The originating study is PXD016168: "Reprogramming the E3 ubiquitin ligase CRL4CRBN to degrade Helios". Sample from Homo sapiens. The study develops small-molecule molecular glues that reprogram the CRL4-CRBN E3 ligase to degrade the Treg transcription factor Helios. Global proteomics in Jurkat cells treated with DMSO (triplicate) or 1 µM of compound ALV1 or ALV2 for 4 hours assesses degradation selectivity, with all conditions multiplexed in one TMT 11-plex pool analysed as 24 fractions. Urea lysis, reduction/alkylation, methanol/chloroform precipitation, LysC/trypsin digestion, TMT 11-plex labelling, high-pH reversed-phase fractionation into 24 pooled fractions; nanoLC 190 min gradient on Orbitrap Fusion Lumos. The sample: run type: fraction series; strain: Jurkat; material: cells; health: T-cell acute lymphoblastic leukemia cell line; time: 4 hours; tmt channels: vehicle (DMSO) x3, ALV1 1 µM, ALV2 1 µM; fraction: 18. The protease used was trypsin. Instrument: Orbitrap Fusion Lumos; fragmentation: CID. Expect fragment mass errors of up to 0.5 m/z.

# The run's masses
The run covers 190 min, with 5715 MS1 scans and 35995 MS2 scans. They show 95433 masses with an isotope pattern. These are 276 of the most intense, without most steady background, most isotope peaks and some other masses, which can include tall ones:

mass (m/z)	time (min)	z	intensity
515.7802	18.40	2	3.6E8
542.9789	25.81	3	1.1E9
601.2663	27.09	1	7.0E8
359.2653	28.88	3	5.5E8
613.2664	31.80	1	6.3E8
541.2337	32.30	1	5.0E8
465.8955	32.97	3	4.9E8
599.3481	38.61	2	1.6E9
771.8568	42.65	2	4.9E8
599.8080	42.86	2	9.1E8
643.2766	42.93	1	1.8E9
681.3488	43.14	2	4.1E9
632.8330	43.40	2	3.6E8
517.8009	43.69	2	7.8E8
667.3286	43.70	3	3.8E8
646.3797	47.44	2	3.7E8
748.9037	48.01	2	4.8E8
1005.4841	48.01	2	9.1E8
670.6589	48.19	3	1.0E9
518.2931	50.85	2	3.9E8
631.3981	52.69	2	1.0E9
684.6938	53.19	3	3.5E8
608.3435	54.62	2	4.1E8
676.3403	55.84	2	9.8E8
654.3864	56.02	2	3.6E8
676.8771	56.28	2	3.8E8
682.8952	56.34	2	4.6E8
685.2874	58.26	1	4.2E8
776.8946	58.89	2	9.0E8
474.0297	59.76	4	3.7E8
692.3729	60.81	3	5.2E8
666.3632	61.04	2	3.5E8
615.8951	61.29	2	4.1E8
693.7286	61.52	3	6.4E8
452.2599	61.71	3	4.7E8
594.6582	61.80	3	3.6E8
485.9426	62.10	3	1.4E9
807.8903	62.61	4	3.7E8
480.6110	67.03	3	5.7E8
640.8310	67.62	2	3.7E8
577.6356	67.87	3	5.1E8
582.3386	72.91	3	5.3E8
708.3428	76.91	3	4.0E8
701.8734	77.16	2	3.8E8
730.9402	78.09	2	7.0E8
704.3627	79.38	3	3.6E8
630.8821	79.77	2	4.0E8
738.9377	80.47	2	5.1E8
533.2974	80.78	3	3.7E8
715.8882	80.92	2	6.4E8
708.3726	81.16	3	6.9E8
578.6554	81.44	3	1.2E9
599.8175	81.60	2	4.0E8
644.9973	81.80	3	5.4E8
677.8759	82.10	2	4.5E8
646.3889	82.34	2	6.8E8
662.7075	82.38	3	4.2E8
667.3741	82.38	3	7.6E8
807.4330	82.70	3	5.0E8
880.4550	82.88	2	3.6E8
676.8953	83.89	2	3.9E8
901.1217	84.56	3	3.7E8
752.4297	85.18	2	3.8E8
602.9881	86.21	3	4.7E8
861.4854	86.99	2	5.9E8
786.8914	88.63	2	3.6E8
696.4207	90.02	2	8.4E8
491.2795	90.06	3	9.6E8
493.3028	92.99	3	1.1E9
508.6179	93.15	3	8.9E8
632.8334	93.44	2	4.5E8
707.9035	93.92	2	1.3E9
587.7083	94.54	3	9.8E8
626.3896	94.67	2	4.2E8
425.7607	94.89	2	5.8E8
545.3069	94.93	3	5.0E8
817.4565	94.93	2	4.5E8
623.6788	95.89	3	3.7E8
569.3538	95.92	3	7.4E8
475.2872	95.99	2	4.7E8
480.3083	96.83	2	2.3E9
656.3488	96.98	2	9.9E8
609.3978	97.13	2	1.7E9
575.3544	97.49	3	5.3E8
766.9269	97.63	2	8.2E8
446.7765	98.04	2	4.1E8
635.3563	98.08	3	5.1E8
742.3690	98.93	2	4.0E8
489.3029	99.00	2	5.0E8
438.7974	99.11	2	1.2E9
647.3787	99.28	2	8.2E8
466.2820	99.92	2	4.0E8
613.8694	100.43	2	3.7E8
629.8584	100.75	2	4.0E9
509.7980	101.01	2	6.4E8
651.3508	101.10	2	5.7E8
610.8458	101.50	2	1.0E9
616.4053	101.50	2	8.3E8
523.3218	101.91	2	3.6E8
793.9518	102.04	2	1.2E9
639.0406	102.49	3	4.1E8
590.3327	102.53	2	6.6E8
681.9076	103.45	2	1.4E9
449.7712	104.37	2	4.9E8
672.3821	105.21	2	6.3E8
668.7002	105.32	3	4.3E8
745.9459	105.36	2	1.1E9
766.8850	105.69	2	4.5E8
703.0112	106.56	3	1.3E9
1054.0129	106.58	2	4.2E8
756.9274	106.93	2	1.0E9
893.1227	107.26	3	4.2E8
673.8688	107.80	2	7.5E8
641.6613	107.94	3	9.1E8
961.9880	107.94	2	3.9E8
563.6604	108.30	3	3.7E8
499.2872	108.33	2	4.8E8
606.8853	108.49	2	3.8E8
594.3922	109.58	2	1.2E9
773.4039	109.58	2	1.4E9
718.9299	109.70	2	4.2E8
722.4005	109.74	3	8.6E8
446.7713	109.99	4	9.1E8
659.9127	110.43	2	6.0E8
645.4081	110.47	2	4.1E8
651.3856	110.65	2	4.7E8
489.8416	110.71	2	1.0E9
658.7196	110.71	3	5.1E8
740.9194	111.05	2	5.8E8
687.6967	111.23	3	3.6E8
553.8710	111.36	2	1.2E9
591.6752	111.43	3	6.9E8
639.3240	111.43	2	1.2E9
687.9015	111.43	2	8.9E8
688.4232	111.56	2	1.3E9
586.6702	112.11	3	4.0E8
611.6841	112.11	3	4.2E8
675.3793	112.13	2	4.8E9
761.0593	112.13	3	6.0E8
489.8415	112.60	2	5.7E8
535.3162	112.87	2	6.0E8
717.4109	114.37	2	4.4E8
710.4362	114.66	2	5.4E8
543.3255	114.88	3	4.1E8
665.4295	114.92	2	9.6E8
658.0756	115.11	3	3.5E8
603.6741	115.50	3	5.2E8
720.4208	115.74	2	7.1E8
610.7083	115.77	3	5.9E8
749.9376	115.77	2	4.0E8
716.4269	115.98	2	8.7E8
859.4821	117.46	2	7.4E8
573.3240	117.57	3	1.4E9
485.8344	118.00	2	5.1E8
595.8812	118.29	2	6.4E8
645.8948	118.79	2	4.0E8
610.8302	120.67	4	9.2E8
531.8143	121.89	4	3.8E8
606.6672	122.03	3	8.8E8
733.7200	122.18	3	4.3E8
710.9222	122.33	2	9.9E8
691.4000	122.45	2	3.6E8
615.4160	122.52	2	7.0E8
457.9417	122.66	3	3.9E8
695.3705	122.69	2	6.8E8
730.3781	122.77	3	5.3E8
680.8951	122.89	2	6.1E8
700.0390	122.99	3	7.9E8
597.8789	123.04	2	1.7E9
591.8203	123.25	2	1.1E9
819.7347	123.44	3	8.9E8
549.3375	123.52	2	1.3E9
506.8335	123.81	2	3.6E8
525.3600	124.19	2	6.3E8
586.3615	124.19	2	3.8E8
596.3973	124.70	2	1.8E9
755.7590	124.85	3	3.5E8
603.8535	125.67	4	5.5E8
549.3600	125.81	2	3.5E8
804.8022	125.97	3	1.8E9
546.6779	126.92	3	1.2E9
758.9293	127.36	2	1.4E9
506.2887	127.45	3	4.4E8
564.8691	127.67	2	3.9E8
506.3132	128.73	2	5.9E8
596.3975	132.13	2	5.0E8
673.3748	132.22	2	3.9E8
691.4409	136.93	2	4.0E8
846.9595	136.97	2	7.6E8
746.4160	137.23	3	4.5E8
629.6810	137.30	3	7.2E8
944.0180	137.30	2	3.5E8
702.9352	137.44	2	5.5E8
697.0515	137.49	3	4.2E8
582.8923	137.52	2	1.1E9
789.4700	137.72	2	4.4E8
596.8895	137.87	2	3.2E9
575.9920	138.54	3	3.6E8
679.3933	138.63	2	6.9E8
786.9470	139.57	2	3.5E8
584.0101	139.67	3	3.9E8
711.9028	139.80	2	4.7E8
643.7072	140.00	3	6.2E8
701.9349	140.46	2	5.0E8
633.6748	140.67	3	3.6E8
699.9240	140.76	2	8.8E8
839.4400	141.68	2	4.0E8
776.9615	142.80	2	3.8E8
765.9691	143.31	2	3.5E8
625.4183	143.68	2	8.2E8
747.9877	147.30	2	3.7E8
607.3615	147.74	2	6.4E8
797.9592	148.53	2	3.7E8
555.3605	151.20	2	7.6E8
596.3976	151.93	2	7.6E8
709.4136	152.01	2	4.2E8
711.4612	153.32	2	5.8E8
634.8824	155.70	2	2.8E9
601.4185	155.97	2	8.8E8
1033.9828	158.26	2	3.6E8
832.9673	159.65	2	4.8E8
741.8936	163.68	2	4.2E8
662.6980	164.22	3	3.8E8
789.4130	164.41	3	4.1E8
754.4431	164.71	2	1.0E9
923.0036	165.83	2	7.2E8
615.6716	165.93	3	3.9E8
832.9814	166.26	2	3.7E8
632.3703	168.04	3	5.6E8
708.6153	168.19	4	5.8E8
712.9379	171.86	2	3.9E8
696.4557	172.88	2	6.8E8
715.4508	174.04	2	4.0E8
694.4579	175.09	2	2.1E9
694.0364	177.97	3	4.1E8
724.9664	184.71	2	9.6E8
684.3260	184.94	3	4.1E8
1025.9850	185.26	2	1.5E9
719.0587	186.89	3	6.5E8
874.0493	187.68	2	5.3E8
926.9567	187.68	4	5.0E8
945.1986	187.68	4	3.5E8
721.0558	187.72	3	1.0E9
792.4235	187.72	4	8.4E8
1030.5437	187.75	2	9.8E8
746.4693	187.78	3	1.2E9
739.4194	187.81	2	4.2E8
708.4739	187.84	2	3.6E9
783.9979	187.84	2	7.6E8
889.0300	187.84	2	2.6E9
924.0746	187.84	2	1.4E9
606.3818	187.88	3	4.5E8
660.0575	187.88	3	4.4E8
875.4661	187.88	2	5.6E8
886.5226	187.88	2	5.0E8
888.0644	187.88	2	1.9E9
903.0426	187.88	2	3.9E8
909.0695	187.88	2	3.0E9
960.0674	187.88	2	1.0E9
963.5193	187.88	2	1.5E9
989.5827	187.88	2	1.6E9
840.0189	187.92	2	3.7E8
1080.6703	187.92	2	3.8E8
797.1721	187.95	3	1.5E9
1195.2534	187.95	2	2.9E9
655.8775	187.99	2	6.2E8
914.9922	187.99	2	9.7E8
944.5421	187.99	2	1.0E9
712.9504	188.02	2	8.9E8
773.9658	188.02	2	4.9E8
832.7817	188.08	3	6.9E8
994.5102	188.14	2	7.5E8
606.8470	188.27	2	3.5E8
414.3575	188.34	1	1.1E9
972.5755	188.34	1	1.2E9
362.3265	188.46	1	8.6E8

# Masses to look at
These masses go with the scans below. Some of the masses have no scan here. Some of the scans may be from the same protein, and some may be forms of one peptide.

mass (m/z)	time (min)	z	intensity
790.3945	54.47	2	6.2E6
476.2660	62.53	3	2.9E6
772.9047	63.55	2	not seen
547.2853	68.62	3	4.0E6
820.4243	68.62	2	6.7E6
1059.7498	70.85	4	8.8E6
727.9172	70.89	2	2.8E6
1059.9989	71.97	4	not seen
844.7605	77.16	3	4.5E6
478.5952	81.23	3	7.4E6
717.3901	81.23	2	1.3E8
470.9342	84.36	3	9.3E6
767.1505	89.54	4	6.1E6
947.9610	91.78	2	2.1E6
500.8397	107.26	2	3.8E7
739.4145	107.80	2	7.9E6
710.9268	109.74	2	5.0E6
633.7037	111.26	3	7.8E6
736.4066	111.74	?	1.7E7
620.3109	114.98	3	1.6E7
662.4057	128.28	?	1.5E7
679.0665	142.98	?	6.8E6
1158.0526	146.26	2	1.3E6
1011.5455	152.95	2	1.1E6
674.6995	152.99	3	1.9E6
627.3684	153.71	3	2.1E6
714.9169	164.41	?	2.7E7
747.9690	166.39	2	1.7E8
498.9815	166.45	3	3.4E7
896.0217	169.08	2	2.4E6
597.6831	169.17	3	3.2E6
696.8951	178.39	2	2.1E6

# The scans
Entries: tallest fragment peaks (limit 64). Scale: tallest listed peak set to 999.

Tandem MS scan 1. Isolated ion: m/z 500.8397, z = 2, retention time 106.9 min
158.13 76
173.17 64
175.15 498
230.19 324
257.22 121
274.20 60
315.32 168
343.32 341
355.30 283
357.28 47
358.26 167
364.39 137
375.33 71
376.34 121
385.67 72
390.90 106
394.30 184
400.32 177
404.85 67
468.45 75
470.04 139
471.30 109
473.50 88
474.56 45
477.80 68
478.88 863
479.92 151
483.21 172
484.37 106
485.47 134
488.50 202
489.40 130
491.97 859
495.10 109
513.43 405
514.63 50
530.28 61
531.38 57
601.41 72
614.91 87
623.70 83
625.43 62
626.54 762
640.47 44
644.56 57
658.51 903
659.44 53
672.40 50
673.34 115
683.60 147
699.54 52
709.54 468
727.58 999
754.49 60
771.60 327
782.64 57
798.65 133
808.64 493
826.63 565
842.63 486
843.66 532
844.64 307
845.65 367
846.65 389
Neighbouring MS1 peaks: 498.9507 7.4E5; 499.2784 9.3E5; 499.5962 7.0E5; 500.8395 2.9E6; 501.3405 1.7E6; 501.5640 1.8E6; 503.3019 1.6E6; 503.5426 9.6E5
Call: [TMT6plex]-LGILTVR [99%]
From: TELO2-interacting protein 2 (TTI2, Q6NXR4)
Fragment ions: y1-NH3 (158.13) | y1 (175.15) | y2-NH3 (257.22) | y2 (274.20) | a1 (315.32) | b1 (343.32) | y3-H2O (357.28) | y3-NH3 (358.26) | y3 (375.33) | b2 (400.32) | a3 (485.47) | y4 (488.50) | parent-H2O++ (491.97) | b3 (513.43) | y5 (601.41) | b4 (626.54) | y6-H2O (640.47) | y6 (658.51) | y6 isotope (659.44) | a5 (699.54) | b5-H2O (709.54) | b5 (727.58) | a6 (798.65) | b6-H2O (808.64) | b6 (826.63)

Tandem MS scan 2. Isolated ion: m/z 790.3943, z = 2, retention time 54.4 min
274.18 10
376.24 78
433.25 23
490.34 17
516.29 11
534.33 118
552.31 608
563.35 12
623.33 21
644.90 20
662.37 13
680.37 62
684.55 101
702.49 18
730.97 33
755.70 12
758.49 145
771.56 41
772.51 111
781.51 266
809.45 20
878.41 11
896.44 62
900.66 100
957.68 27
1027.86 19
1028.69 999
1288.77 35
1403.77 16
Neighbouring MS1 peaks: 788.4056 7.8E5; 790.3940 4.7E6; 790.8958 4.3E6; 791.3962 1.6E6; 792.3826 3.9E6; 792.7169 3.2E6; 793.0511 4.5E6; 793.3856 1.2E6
Call: [TMT6plex]-VQQVSEGAPYN[Deamidated]GT [99%]
From: TELO2-interacting protein 2 (TTI2, Q6NXR4)
Fragment ions: y3-H2O (274.18) | y5-H2O (534.33) | y5 (552.31) | y6 (623.33) | y7-H2O (662.37) | y7 (680.37) | b4 (684.55) | b5 (771.56) | parent-H2O++ (781.51) | y8 (809.45) | y9-H2O (878.41) | y9 (896.44) | b6 (900.66) | b7 (957.68) | b8 (1028.69) | b10 (1288.77) | b11 (1403.77)

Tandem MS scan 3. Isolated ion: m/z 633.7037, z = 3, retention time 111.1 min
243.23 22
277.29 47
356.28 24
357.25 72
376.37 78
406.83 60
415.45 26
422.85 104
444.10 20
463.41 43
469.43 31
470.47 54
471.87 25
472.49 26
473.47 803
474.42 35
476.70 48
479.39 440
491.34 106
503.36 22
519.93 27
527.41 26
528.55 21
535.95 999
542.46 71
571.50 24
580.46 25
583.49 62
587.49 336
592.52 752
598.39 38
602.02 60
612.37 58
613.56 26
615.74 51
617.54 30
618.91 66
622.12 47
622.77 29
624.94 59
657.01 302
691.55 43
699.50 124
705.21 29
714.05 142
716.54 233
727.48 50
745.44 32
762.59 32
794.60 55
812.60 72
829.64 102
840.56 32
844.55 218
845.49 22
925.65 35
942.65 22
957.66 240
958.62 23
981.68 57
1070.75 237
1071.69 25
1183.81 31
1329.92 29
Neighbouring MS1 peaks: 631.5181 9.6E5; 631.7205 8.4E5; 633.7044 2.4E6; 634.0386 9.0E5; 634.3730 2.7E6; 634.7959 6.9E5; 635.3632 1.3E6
Call: [TMT6plex]-GSEQGGVLLLENPK[TMT6plex] [99%]
From: Isoleucine--tRNA ligase, cytoplasmic (IARS1, P41252)
Fragment ions: y1 (376.37) | y5++ (415.45) | b7++ (422.85) | y6++ (471.87) | y2 (473.47) | y2 isotope (474.42) | b8++ (479.39) | b3 (503.36) | b9++ (535.95) | b10-H2O++ (583.49) | y3 (587.49) | b10++ (592.52) | b11++ (657.01) | b12++ (714.05) | y4 (716.54) | b6-H2O (727.48) | b6 (745.44) | b13++ (762.59) | y5-NH3 (812.60) | y5 (829.64) | b7 (844.55) | b7 isotope (845.49) | y6-NH3 (925.65) | y6 (942.65) | b8 (957.66) | b8 isotope (958.62) | b9 (1070.75) | b9 isotope (1071.69) | b10 (1183.81)

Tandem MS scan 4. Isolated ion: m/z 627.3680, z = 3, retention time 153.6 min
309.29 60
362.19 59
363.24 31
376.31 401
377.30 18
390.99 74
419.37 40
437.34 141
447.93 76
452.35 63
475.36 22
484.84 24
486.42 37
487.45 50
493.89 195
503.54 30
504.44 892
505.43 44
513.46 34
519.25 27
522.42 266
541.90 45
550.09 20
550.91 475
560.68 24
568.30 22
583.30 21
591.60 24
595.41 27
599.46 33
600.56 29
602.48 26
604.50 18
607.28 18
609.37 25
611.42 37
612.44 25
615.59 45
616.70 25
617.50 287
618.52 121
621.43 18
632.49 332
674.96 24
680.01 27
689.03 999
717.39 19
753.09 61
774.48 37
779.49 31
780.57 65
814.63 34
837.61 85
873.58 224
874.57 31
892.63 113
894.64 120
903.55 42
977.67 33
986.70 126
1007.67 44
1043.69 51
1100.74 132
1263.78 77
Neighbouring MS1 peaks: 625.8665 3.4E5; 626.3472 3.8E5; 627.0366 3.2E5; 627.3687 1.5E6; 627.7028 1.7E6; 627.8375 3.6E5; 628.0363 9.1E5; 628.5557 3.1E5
Call: [TMT6plex]-VSSVDGVLGGYIQK[TMT6plex] [99%]
From: Retinoblastoma-associated protein (RB1, P06400)
Fragment ions: y3++ (309.29) | y1 (376.31) | y1 isotope (377.30) | y5++ (419.37) | b7++ (437.34) | y6++ (447.93) | a3 (475.36) | b8-H2O++ (484.84) | y2-H2O (486.42) | y2-NH3 (487.45) | b8++ (493.89) | b3 (503.54) | y2 (504.44) | y2 isotope (505.43) | b9++ (522.42) | b10-H2O++ (541.90) | b10++ (550.91) | y3-H2O (599.46) | b4 (602.48) | y3 (617.50) | y3 isotope (618.52) | b11++ (632.49) | b12++ (689.03) | b13++ (753.09) | b6 (774.48) | y4 (780.57) | y5 (837.61) | b7 (873.58) | b7 isotope (874.57) | y6 (894.64) | b8 (986.70) | y7 (1007.67) | b9 (1043.69) | b10 (1100.74) | b11 (1263.78)

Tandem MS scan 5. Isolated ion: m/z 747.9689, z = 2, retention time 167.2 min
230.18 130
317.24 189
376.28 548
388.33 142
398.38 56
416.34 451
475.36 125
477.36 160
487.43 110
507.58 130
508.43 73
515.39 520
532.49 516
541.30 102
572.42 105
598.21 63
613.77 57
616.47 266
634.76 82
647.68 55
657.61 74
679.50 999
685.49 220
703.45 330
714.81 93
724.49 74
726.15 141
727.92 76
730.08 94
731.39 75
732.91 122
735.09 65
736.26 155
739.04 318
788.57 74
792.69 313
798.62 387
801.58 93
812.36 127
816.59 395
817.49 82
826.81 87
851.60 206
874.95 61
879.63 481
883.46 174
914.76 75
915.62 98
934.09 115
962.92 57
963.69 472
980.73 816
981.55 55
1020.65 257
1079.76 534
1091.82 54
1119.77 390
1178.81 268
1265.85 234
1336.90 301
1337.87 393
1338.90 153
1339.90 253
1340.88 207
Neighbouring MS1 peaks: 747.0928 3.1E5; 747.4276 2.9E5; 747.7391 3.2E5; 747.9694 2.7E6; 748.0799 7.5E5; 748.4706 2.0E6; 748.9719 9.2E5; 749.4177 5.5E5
Call: [TMT6plex]-SVVTSIFGVK[TMT6plex] [99%]
From: Isoleucine--tRNA ligase, cytoplasmic (IARS1, P41252)
Fragment ions: b1 (317.24) | y1 (376.28) | a2 (388.33) | b2-H2O (398.38) | b2 (416.34) | y2 (475.36) | a3 (487.43) | b3 (515.39) | y3 (532.49) | b4 (616.47) | y4 (679.50) | b5-H2O (685.49) | b5 (703.45) | parent-H2O++ (739.04) | a6 (788.57) | y5 (792.69) | b6-H2O (798.62) | b6 (816.59) | b6 isotope (817.49) | y6 (879.63) | b7 (963.69) | y7 (980.73) | y7 isotope (981.55) | b8 (1020.65) | y8 (1079.76) | a9 (1091.82) | b9 (1119.77) | y9 (1178.81)

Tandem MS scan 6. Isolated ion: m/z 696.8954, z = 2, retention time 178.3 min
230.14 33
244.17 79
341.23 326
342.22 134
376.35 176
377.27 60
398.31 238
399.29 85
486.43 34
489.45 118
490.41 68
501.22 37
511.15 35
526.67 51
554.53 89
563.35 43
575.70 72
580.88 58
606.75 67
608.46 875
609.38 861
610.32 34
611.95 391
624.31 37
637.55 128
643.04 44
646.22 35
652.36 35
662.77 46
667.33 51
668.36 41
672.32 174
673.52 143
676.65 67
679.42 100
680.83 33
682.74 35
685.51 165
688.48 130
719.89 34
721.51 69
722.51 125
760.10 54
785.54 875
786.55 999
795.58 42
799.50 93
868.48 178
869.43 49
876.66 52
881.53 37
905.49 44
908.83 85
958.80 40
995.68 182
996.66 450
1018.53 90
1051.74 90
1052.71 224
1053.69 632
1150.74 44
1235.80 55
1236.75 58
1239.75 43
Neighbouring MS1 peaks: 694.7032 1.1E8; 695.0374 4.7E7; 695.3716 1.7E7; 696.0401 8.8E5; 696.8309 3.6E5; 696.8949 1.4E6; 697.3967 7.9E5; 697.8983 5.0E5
Call: [TMT6plex]-GQAWLPLGPPQ [99%]
From: SH2 domain-containing protein 2A (SH2D2A, Q9NP31)
Fragment ions: y2 (244.17) | y3 (341.23) | y4 or b2-NH3 (398.31) | b3 (486.43) | y6 (608.46) | b4 (672.32) | y7 (721.51) | b5 (785.54) | b7 (995.68) | b8 (1052.71)

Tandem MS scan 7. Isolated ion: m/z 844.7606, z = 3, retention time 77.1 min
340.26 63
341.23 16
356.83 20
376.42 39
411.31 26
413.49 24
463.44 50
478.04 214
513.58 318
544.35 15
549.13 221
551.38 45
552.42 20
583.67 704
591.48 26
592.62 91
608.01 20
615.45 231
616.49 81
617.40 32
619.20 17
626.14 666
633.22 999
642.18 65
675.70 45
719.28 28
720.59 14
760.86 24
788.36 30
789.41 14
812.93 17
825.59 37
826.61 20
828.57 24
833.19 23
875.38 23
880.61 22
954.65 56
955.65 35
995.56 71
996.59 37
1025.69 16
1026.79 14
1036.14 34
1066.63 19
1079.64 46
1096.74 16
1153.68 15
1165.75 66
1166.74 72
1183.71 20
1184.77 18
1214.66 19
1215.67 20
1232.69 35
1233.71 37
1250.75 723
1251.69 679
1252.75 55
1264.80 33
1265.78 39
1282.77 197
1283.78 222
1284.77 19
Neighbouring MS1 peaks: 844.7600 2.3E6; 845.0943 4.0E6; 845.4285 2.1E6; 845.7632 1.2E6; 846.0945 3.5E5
Call: [TMT6plex]-QDAAPLEAASVPSADC[Carbamidomethyl]EQSK[TMT6plex] [99%]
From: Isoform 2 of E3 ubiquitin-protein ligase RNF213 (RNF213, Q63HN8-4)
Fragment ions: y1 (376.42) | y2 (463.44) | b7++ (478.04) | b8++ (513.58) | b9++ (549.13) | b10-H2O++ (583.67) | y3 (591.48) | b10++ (592.62) | b4 (615.45) | b4 isotope (616.49) | y9++ (626.14) | b11-H2O++ (633.22) | b11++ (642.18) | y10++ (675.70) | b6 (825.59) | b6 isotope (826.61) | y5 (880.61) | b7 (954.65) | b7 isotope (955.65) | y6 (995.56) | y6 isotope (996.59) | b8 (1025.69) | y7 (1066.63) | b9 (1096.74) | y8 (1153.68) | b10-H2O (1165.75) | b10-NH3 (1166.74) | b10 (1183.71) | b10 isotope (1184.77) | y9-H2O (1232.69) | y9-NH3 (1233.71) | y9 (1250.75) | y9 isotope (1251.69) | b11-H2O (1264.80) | b11-NH3 (1265.78) | b11 (1282.77)

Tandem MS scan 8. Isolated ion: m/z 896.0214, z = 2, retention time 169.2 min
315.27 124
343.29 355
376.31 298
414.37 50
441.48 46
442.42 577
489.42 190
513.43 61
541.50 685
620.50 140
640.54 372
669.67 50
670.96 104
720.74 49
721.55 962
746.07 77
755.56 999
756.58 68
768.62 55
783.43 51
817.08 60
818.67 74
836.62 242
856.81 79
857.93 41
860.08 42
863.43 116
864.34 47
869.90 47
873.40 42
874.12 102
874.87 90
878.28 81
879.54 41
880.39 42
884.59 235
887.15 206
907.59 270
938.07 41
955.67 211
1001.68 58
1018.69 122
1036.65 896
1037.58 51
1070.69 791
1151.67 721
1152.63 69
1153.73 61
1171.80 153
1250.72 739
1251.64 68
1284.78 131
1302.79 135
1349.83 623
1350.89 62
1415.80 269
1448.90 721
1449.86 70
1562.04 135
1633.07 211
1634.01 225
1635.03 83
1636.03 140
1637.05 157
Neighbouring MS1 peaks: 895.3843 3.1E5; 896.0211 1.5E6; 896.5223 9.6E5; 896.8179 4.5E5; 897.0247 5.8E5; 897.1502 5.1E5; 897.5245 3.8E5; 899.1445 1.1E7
Call: [TMT6plex]-IVVVDEADTMLK[TMT6plex] [99%]
From: Probable ATP-dependent RNA helicase DDX59 (DDX59, Q5T1V6)
Fragment ions: a1 (315.27) | b1 (343.29) | y1 (376.31) | a2 (414.37) | b2 (442.42) | y2 (489.42) | a3 (513.43) | b3 (541.50) | y3 (620.50) | b4 (640.54) | y4 (721.55) | b5 (755.56) | b5 isotope (756.58) | y5-H2O (818.67) | y5 (836.62) | b6 (884.59) | parent-H2O++ (887.15) | y6 (907.59) | b7 (955.67) | y7-H2O (1018.69) | y7 (1036.65) | y7 isotope (1037.58) | b8 (1070.69) | y8 (1151.67) | y8 isotope (1152.63) | b9 (1171.80) | y9 (1250.72) | y9 isotope (1251.64) | b10-H2O (1284.78) | b10 (1302.79) | y10 (1349.83) | y10 isotope (1350.89) | b11 (1415.80) | y11 (1448.90) | y11 isotope (1449.86)

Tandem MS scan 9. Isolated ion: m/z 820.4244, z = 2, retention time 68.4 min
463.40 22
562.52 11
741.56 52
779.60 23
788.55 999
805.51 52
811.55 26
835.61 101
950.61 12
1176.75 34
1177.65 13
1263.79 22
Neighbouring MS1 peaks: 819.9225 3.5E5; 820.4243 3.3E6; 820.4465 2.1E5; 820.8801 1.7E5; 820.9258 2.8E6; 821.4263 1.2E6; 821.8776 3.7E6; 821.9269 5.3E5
Call: [TMT6plex]-M[Oxidation]SPEDSWVSK[TMT6plex] [99%]
From: Transcription elongation factor SPT4 (SUPT4H1, P63272)
Fragment ions: y2 (463.40) | y3 (562.52) | b5 (805.51) | parent-H2O++ (811.55) | y5 (835.61) | y6 (950.61) | y8 (1176.75) | b8 (1177.65) | y9 (1263.79)

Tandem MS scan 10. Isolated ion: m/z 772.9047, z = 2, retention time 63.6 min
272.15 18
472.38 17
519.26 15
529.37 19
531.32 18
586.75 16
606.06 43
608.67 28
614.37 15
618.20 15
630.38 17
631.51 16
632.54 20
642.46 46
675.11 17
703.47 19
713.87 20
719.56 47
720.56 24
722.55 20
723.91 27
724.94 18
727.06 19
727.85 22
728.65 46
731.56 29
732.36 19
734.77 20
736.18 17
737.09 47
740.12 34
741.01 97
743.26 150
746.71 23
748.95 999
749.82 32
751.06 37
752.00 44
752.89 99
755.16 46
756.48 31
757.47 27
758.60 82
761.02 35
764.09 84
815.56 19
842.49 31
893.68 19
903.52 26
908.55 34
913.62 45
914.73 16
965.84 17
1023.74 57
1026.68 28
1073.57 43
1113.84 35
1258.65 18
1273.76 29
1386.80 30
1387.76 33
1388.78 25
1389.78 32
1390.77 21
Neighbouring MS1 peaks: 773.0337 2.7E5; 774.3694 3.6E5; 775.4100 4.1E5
Call: [TMT6plex]-GGQGLEAALSC[Carbamidomethyl]PR [90%]
From: Fas-activated serine/threonine kinase (FASTK, Q14296)
Fragment ions: b3 (472.38) | y4 (519.26) | b4 (529.37) | b5 (642.46) | y7-H2O (756.48) | parent-H2O++ (764.09) | b7 (842.49) | y8 (903.52) | b8 (913.62) | b8 isotope (914.73) | b9 (1026.68) | y10 (1073.57) | b11 (1273.76)

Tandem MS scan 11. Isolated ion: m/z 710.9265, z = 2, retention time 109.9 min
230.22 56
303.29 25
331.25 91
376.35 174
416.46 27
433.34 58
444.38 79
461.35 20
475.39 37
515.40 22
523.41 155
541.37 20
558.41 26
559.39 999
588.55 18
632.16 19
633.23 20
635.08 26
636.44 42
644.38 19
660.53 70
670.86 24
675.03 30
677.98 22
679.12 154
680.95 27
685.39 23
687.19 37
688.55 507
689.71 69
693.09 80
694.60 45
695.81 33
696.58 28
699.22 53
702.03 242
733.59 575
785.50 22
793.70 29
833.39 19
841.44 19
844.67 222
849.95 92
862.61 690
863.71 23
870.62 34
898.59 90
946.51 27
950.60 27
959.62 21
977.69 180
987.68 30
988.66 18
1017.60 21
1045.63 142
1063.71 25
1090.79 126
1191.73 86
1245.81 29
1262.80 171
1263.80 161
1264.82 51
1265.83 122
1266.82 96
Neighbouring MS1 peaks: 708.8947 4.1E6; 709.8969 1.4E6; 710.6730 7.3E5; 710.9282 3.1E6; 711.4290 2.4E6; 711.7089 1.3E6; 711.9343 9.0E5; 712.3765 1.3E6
Call: [TMT6plex]-TIDEPIFK[TMT6plex] [99%]
From: Pseudouridylate synthase PUS7L (PUS7L, Q9H0K6)
Fragment ions: a1 (303.29) | b1 (331.25) | y1 (376.35) | a2 (416.46) | b2 (444.38) | y2 (523.41) | b3-H2O (541.37) | b3 (559.39) | y3 (636.44) | a4 (660.53) | b4 (688.55) | b4 isotope (689.71) | parent-H2O++ (702.03) | y4 (733.59) | b5 (785.50) | y5-H2O (844.67) | y5 (862.61) | y5 isotope (863.71) | a6 (870.62) | b6 (898.59) | y6-H2O (959.62) | y6 (977.69) | b7 (1045.63) | y7 (1090.79)

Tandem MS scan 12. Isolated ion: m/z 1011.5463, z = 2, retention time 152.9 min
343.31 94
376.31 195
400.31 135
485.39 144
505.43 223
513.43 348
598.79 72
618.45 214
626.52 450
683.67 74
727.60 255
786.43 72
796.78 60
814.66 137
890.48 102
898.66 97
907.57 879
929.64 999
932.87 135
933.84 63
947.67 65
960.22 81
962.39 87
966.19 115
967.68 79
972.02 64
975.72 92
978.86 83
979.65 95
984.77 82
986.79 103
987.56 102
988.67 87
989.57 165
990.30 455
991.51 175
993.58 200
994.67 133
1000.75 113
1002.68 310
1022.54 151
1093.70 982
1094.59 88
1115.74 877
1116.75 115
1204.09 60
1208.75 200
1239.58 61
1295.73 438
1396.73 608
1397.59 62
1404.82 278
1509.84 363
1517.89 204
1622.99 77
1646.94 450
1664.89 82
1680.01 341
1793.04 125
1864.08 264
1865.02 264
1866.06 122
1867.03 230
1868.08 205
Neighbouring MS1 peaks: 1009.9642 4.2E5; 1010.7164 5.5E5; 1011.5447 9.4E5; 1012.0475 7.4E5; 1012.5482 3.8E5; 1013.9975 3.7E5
Call: [TMT6plex]-LGLLTSDADC[Carbamidomethyl]EIEK[TMT6plex] [99%]
From: Alpha-catulin (CTNNAL1, Q9UBT7)
Fragment ions: b1 (343.31) | y1 (376.31) | b2 (400.31) | a3 (485.39) | y2 (505.43) | b3 (513.43) | y3 (618.45) | b4 (626.52) | b5 (727.60) | b6-H2O (796.78) | b6 (814.66) | y5-NH3 (890.48) | y5 (907.57) | b7 (929.64) | b8 (1000.75) | parent-H2O++ (1002.68) | y6 (1022.54) | y7 (1093.70) | y7 isotope (1094.59) | b9 (1115.74) | b9 isotope (1116.75) | y8 (1208.75) | y9 (1295.73) | y10 (1396.73) | y10 isotope (1397.59) | b11 (1404.82) | y11 (1509.84) | b12 (1517.89) | y12 (1622.99) | b13 (1646.94) | y13 (1680.01)

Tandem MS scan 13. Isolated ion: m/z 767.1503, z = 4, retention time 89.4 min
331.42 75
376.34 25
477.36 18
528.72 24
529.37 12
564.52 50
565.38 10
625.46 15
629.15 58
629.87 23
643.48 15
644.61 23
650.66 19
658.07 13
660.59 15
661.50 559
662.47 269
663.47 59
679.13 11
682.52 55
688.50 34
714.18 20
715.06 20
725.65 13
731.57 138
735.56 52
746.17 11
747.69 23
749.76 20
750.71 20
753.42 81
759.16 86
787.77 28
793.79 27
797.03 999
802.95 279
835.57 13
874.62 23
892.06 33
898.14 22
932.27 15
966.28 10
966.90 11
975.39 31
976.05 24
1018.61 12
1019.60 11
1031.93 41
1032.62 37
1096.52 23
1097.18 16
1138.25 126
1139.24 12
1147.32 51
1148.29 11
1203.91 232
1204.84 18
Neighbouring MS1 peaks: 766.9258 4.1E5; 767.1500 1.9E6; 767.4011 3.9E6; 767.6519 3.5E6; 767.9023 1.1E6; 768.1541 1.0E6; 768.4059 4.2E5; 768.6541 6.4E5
Call: [TMT6plex]-SHLLSSSDAEGNYRDSLETLPSTK[TMT6plex] [99%]
From: Nucleosome-remodeling factor subunit BPTF (BPTF, Q12830)
Fragment ions: y4++ (331.42) | y1 (376.34) | b10++ (629.15) | y4 (661.50) | b19-H2O+++ or b19-NH3+++ (759.16)

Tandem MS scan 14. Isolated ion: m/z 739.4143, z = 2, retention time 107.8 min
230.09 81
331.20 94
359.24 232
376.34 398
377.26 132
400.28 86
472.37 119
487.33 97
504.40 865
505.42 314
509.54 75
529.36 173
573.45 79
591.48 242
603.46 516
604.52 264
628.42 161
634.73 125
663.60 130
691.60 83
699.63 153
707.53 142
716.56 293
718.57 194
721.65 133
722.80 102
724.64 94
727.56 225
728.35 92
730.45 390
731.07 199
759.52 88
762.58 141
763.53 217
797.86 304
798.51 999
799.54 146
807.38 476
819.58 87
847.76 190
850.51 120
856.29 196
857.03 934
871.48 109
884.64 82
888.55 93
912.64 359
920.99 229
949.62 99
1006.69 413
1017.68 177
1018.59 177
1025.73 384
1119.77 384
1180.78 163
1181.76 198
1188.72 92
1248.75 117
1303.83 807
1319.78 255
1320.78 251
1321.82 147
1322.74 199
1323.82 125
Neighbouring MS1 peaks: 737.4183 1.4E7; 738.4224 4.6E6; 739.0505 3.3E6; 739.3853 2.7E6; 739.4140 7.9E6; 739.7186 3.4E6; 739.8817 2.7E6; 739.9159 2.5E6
Call: [TMT6plex]-ELGVNGLIYDR [99%]
From: Glycerophosphocholine phosphodiesterase GPCPD1 (GPCPD1, Q9NPB8)
Fragment ions: b1 (359.24) | b2 (472.37) | b3 (529.36) | b4 (628.42) | parent-H2O++ (730.45) | y7 (850.51) | a7 (884.64) | b7 (912.64) | y8 (949.62) | y9 (1006.69) | b8 (1025.73) | y10 (1119.77) | b9 (1188.72) | b10 (1303.83)

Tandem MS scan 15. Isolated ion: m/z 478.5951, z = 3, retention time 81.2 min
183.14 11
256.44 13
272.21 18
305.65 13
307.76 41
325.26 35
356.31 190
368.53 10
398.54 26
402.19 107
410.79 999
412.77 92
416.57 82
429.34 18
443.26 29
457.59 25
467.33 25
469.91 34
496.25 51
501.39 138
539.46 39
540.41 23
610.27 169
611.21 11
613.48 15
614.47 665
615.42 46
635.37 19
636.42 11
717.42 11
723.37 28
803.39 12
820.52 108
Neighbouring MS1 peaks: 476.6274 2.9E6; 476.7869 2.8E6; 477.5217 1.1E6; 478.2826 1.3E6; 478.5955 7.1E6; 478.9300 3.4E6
Call: [TMT6plex]-TAVIPINGS[Phospho]PR [95%]
From: Retinoblastoma-associated protein (RB1, P06400)
Fragment ions: y2 (272.21) | b4++ (307.76) | b5++ (356.31) | y7++ (410.79) | b6++ (412.77) | y8++ (467.33) | b7++ (469.91) | y4 (496.25) | b3 (501.39) | y5 (610.27) | y5 isotope (611.21) | b4 (614.47) | b4 isotope (615.42) | y6 (723.37) | y7 (820.52)

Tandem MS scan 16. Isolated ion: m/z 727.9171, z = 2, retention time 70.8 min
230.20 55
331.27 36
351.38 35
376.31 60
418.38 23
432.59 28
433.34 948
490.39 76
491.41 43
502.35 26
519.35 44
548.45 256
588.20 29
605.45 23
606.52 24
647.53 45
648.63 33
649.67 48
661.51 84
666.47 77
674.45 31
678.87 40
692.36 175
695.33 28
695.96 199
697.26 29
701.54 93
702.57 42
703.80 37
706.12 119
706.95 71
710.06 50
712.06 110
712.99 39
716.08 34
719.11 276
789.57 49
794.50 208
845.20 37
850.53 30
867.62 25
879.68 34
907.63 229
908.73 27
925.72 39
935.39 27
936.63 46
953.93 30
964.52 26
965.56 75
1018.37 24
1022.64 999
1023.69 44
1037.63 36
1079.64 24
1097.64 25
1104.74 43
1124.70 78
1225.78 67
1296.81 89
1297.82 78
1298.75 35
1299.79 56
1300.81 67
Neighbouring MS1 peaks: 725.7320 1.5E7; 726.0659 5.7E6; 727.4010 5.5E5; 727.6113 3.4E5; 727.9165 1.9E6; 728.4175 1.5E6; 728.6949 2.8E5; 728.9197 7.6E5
Call: [TMT6plex]-TSTFQIN[Deamidated]GK[TMT6plex] [99%]
From: Nucleosome-remodeling factor subunit BPTF (BPTF, Q12830)
Fragment ions: b1 (331.27) | y1 (376.31) | b2 (418.38) | y2 (433.34) | b3 (519.35) | y3 (548.45) | y4 (661.51) | b4 (666.47) | parent-H2O++ (719.11) | y5 (789.57) | b5 (794.50) | b6 (907.63) | b6 isotope (908.73) | y6 (936.63) | b7 (1022.64) | b7 isotope (1023.69) | y7 (1037.63) | b8 (1079.64) | y8 (1124.70)

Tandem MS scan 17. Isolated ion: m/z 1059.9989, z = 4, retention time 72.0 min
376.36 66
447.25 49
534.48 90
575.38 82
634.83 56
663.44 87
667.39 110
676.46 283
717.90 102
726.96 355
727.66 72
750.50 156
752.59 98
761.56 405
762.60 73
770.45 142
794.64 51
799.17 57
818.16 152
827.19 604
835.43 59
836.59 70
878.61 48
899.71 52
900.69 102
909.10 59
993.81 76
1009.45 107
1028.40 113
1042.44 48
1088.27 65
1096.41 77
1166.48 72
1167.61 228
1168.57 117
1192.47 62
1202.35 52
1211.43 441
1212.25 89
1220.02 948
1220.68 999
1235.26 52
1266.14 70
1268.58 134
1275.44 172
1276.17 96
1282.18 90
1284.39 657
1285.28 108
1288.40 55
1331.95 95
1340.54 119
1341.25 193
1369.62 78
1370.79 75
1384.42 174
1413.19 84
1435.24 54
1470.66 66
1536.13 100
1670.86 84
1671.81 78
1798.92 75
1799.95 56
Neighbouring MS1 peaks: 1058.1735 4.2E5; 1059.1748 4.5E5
Call: [TMT6plex]-TC[Carbamidomethyl]ESSNTSATTTSIQPNLENSNSSSELNSSQSESAK[TMT6plex] picked at isotope +1 [65%]; else [TMT6plex]-TC[Carbamidomethyl]ESSNTSATTTSIQPNLEN[Deamidated]SNSSSELNSSQSESAK[TMT6plex] [5%]; else [TMT6plex]-TC[Carbamidomethyl]ESSNTSATTTSIQPNLENSN[Deamidated]SSSELNSSQSESAK[TMT6plex] [5%]; else [TMT6plex]-TC[Carbamidomethyl]ESSNTSATTTSIQPN[Deamidated]LENSNSSSELNSSQSESAK[TMT6plex] [5%]
From: Nucleosome-remodeling factor subunit BPTF (BPTF, Q12830)
Fragment ions (best match): y1 (376.36) | y2 (447.25) | y3 (534.48) | y4 (663.44) | y5 (750.50) | b5 (794.64) | y14++ (835.43) | y6 (878.61) | b7 (1009.45) | b8 (1096.41) | y9 (1166.48) | b9 (1167.61) | b9 isotope (1168.57) | y21++ (1220.02) | b10 (1268.58) | b22-H2O++ or y22-NH3++ (1275.44) | b22++ (1284.39) | y23++ (1340.54) | b11 (1369.62) | b11 isotope (1370.79) | b12 (1470.66) | b27++ (1536.13) | b14 (1670.86) | b14 isotope (1671.81) | b15 (1798.92) | b15 isotope (1799.95)

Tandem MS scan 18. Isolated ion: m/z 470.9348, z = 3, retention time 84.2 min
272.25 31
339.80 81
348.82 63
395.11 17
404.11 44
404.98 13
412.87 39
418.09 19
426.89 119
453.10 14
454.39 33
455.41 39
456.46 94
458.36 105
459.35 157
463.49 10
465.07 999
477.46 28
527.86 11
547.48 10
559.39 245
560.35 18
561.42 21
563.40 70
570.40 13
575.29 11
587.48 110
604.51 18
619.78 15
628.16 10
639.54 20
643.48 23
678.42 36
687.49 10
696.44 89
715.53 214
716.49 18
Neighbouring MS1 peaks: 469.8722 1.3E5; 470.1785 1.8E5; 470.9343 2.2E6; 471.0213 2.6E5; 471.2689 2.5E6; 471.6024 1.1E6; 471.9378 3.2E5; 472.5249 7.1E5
Call: [TMT6plex]-LLMQHTWPR [99%]
From: TELO2-interacting protein 2 (TTI2, Q6NXR4)
Fragment ions: y2 (272.25) | y5-H2O++ (339.80) | y5++ (348.82) | y6++ (412.87) | b5++ (426.89) | b2 (456.46) | y3 (458.36) | parent-H2O+++ (465.07) | b6++ (477.46) | y4 (559.39) | y4 isotope (560.35) | b7-H2O++ (561.42) | b3 (587.48) | y5-H2O (678.42) | y5 (696.44) | b4 (715.53) | b4 isotope (716.49)

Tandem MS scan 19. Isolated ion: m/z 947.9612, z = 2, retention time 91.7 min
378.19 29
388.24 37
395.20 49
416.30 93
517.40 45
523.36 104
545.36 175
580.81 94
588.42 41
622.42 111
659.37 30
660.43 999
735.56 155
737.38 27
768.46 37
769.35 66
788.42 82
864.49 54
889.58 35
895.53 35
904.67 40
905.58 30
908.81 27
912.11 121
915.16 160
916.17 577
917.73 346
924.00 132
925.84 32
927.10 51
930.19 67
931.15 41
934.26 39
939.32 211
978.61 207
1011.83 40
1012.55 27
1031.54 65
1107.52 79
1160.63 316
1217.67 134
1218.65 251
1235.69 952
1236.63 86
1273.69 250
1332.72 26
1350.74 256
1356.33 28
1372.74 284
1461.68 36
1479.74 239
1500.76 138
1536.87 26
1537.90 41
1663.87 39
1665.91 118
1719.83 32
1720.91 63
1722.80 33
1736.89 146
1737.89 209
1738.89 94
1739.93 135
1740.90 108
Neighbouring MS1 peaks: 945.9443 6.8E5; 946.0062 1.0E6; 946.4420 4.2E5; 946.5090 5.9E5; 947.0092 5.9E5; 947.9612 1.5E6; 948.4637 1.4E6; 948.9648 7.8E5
Call: [TMT6plex]-WEDQENEIVQYGR [99%]
From: Alpha-catulin (CTNNAL1, Q9UBT7)
Fragment ions: y3-NH3 (378.19) | a1 (388.24) | y3 (395.20) | b1 (416.30) | a2 (517.40) | y4 (523.36) | b2 (545.36) | y5 (622.42) | b3 (660.43) | y6 (735.56) | b4 (788.42) | y7 (864.49) | a5 (889.58) | b5 (917.73) | parent-H2O++ (939.32) | y8 (978.61) | b6 (1031.54) | y9 (1107.52) | b7 (1160.63) | y10-H2O (1217.67) | y10-NH3 (1218.65) | y10 (1235.69) | y10 isotope (1236.63) | b8 (1273.69) | y11-H2O (1332.72) | y11 (1350.74) | b9 (1372.74) | y12-H2O (1461.68) | y12 (1479.74) | b10 (1500.76) | b11 (1663.87) | b12 (1720.91)

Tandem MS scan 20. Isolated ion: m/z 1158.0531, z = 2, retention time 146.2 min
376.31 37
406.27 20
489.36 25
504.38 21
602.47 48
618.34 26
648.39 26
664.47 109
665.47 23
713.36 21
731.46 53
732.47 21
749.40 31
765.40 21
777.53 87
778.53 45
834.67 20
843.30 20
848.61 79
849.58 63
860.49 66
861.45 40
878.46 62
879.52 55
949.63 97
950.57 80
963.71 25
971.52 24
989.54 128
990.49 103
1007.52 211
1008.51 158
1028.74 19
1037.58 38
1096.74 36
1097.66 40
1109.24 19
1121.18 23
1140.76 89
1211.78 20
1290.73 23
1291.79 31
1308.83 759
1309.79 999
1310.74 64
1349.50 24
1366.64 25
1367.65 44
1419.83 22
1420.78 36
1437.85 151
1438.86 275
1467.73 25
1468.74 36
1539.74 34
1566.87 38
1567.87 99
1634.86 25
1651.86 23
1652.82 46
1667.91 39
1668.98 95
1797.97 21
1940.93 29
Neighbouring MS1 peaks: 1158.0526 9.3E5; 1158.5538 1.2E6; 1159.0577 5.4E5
Call: LEFEETEEPDFTALC[Carbamidomethyl]QK[TMT6plex] [99%]
From: Retinoblastoma-associated protein (RB1, P06400)
Fragment ions: y1 (376.31) | y2 (504.38) | b5 (648.39) | y3 (664.47) | y3 isotope (665.47) | b6-H2O (731.46) | b6-H2O isotope (732.47) | b6 (749.40) | y4 (777.53) | y4 isotope (778.53) | y5 (848.61) | b7-H2O (860.49) | b7 (878.46) | y6 (949.63) | y14++ (963.71) | b8-H2O (989.54) | b8-H2O isotope (990.49) | b8 (1007.52) | b8 isotope (1008.51) | y7 (1096.74) | y8 (1211.78) | y9-H2O (1290.73) | y9-NH3 (1291.79) | y9 (1308.83) | b11 (1366.64) | y10-H2O (1419.83) | y10-NH3 (1420.78) | y10 (1437.85) | b12 (1467.73) | y11 (1566.87) | b14 (1651.86) | y12 (1667.91)

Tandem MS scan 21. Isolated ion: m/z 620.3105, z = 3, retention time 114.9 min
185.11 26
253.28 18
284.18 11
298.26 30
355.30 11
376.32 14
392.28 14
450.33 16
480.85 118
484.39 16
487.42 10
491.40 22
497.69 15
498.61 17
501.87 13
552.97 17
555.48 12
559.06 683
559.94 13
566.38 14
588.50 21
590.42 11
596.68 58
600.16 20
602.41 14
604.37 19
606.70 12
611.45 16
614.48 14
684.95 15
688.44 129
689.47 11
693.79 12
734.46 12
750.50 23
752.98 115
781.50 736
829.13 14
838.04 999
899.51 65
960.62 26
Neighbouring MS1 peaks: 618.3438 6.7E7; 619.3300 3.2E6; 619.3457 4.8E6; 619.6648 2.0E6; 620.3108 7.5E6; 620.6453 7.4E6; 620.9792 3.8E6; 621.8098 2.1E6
Call: [TMT6plex]-WAEPGEPIC[Carbamidomethyl]VVC[Carbamidomethyl]GR [90%]
From: Probable ATP-dependent RNA helicase DDX59 (DDX59, Q5T1V6)
Fragment ions: y8++ (480.85) | y4 (491.40) | a3 (588.50) | y6 (750.50) | b6 (899.51) | y8 (960.62)

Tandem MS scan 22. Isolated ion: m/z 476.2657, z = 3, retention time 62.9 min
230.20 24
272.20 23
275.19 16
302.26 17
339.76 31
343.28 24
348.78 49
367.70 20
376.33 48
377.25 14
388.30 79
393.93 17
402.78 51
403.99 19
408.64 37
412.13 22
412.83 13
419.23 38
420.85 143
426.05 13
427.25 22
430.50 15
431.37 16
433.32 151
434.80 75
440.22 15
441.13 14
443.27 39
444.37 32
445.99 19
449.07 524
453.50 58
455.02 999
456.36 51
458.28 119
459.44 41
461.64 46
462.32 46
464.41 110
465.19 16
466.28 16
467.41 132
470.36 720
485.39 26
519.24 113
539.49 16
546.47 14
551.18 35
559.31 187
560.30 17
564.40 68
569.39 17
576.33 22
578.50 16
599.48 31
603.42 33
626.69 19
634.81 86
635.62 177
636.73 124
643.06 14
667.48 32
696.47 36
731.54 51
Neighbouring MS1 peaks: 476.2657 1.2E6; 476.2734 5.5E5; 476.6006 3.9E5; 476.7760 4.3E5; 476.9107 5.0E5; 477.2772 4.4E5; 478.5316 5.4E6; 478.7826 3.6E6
Against scan 18, this peptide measures about 15.99 Da heavier. Shared peaks include scan 18's b2, y2, y3, y4, y5 and y5++. Shifted by that mass, divided by the ion's charge: that scan's b3 to 603.42, b4 to 731.54, b5++ to 434.80, b6++ to 485.39.
Call: [TMT6plex]-LLM[Oxidation]QHTWPR [99%]
From: TELO2-interacting protein 2 (TTI2, Q6NXR4)
Fragment ions: y2 (272.20) | b1 (343.28) | y5++ (348.78) | b5++ (434.80) | b2 (456.36) | y3 (458.28) | y3 isotope (459.44) | parent-H2O+++ (470.36) | b6++ (485.39) | y4 (559.31) | y4 isotope (560.30) | b3 (603.42) | y5 (696.47) | b4 (731.54)

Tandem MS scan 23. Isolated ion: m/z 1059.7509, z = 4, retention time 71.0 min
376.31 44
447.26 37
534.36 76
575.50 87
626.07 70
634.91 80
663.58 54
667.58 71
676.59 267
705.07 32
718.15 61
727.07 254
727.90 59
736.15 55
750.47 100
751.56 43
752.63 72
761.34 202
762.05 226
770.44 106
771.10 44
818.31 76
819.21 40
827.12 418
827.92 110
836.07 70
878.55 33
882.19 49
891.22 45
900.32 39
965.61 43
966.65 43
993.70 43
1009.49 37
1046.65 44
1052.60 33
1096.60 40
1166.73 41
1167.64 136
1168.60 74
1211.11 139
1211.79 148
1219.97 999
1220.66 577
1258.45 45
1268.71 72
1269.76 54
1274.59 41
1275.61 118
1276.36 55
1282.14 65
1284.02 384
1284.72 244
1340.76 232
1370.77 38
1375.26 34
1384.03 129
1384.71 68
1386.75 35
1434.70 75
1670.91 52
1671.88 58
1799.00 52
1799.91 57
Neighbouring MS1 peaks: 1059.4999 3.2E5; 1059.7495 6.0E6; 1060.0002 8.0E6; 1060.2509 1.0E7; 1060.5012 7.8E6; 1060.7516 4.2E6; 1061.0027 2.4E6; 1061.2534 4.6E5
Call: [TMT6plex]-TC[Carbamidomethyl]ESSNTSATTTSIQPNLENSNSSSELNSSQSESAK[TMT6plex] [90%]
From: Nucleosome-remodeling factor subunit BPTF (BPTF, Q12830)
Fragment ions: y1 (376.31) | y2 (447.26) | y3 (534.36) | b10++ (634.91) | y4 (663.58) | y11++ (705.07) | y5 (750.47) | y5 isotope (751.56) | y6 (878.55) | y7 (965.61) | b7 (1009.49) | y8 (1052.60) | b8 (1096.60) | y9 (1166.73) | b9 (1167.64) | b9 isotope (1168.60) | y21++ (1219.97) | b10 (1268.71) | b10 isotope (1269.76) | y22++ or b22++ (1284.02) | y24++ (1384.03) | b15 (1799.00) | b15 isotope (1799.91)

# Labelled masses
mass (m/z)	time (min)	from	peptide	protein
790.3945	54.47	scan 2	[TMT6plex]-VQQVSEGAPYN[Deamidated]GT	TTI2
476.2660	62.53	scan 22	[TMT6plex]-LLM[Oxidation]QHTWPR	TTI2
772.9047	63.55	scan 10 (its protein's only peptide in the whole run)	[TMT6plex]-GGQGLEAALSC[Carbamidomethyl]PR	FASTK (rests on one peptide)
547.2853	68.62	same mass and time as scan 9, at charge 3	[TMT6plex]-M[Oxidation]SPEDSWVSK[TMT6plex]	SUPT4H1
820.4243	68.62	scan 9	[TMT6plex]-M[Oxidation]SPEDSWVSK[TMT6plex]	SUPT4H1
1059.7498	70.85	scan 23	[TMT6plex]-TC[Carbamidomethyl]ESSNTSATTTSIQPNLENSNSSSELNSSQSESAK[TMT6plex]	BPTF
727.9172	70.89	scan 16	[TMT6plex]-TSTFQIN[Deamidated]GK[TMT6plex]	BPTF
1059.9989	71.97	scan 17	[TMT6plex]-TC[Carbamidomethyl]ESSNTSATTTSIQPNLENSNSSSELNSSQSESAK[TMT6plex] picked at isotope +1 (modification uncertain)	BPTF
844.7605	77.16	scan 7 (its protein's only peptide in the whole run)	[TMT6plex]-QDAAPLEAASVPSADC[Carbamidomethyl]EQSK[TMT6plex]	RNF213 (rests on one peptide)
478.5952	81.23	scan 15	[TMT6plex]-TAVIPINGS[Phospho]PR	RB1
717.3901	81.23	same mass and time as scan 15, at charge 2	[TMT6plex]-TAVIPINGS[Phospho]PR	RB1
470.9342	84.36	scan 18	[TMT6plex]-LLMQHTWPR	TTI2
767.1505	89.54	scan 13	[TMT6plex]-SHLLSSSDAEGNYRDSLETLPSTK[TMT6plex]	BPTF
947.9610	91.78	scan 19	[TMT6plex]-WEDQENEIVQYGR	CTNNAL1
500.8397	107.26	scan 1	[TMT6plex]-LGILTVR	TTI2
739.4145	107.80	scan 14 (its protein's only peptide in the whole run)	[TMT6plex]-ELGVNGLIYDR	GPCPD1 (rests on one peptide)
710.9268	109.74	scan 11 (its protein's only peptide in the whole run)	[TMT6plex]-TIDEPIFK[TMT6plex]	PUS7L (rests on one peptide)
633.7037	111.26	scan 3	[TMT6plex]-GSEQGGVLLLENPK[TMT6plex]	IARS1
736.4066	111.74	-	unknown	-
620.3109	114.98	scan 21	[TMT6plex]-WAEPGEPIC[Carbamidomethyl]VVC[Carbamidomethyl]GR	DDX59
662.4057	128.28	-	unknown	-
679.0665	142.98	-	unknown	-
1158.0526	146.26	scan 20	LEFEETEEPDFTALC[Carbamidomethyl]QK[TMT6plex]	RB1
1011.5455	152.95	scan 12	[TMT6plex]-LGLLTSDADC[Carbamidomethyl]EIEK[TMT6plex]	CTNNAL1
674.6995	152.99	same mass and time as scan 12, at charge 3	[TMT6plex]-LGLLTSDADC[Carbamidomethyl]EIEK[TMT6plex]	CTNNAL1
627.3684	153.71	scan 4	[TMT6plex]-VSSVDGVLGGYIQK[TMT6plex]	RB1
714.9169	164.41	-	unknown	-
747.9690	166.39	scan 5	[TMT6plex]-SVVTSIFGVK[TMT6plex]	IARS1
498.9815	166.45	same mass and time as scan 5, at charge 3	[TMT6plex]-SVVTSIFGVK[TMT6plex]	IARS1
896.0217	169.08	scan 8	[TMT6plex]-IVVVDEADTMLK[TMT6plex]	DDX59
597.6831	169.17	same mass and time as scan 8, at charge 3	[TMT6plex]-IVVVDEADTMLK[TMT6plex]	DDX59
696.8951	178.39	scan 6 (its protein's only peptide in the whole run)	[TMT6plex]-GQAWLPLGPPQ	SH2D2A (rests on one peptide)

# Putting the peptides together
- Scans 1, 2, 18 and 22: 3 peptides of TELO2-interacting protein 2 (TTI2, Q6NXR4). These scans cover residues 373-379, 412-420 and 496-508 of its 508 residues.
- Scans 3 and 5: 2 peptides of Isoleucine--tRNA ligase, cytoplasmic (IARS1, P41252). These scans cover residues 1091-1104 and 1116-1125 of its 1262 residues.
- Scans 4, 15 and 20: 3 peptides of Retinoblastoma-associated protein (RB1, P06400). These scans cover residues 47-63, 81-94 and 241-251 of its 928 residues.
- Scans 8 and 21: 2 peptides of Probable ATP-dependent RNA helicase DDX59 (DDX59, Q5T1V6). These scans cover residues 100-113 and 349-360 of its 619 residues.
- Scans 12 and 19: 2 peptides of Alpha-catulin (CTNNAL1, Q9UBT7). These scans cover residues 572-598 of its 734 residues.
- Scans 13, 16, 17 and 23: 3 peptides of Nucleosome-remodeling factor subunit BPTF (BPTF, Q12830). These scans cover residues 690-725, 1528-1536 and 1611-1634 of its 3046 residues.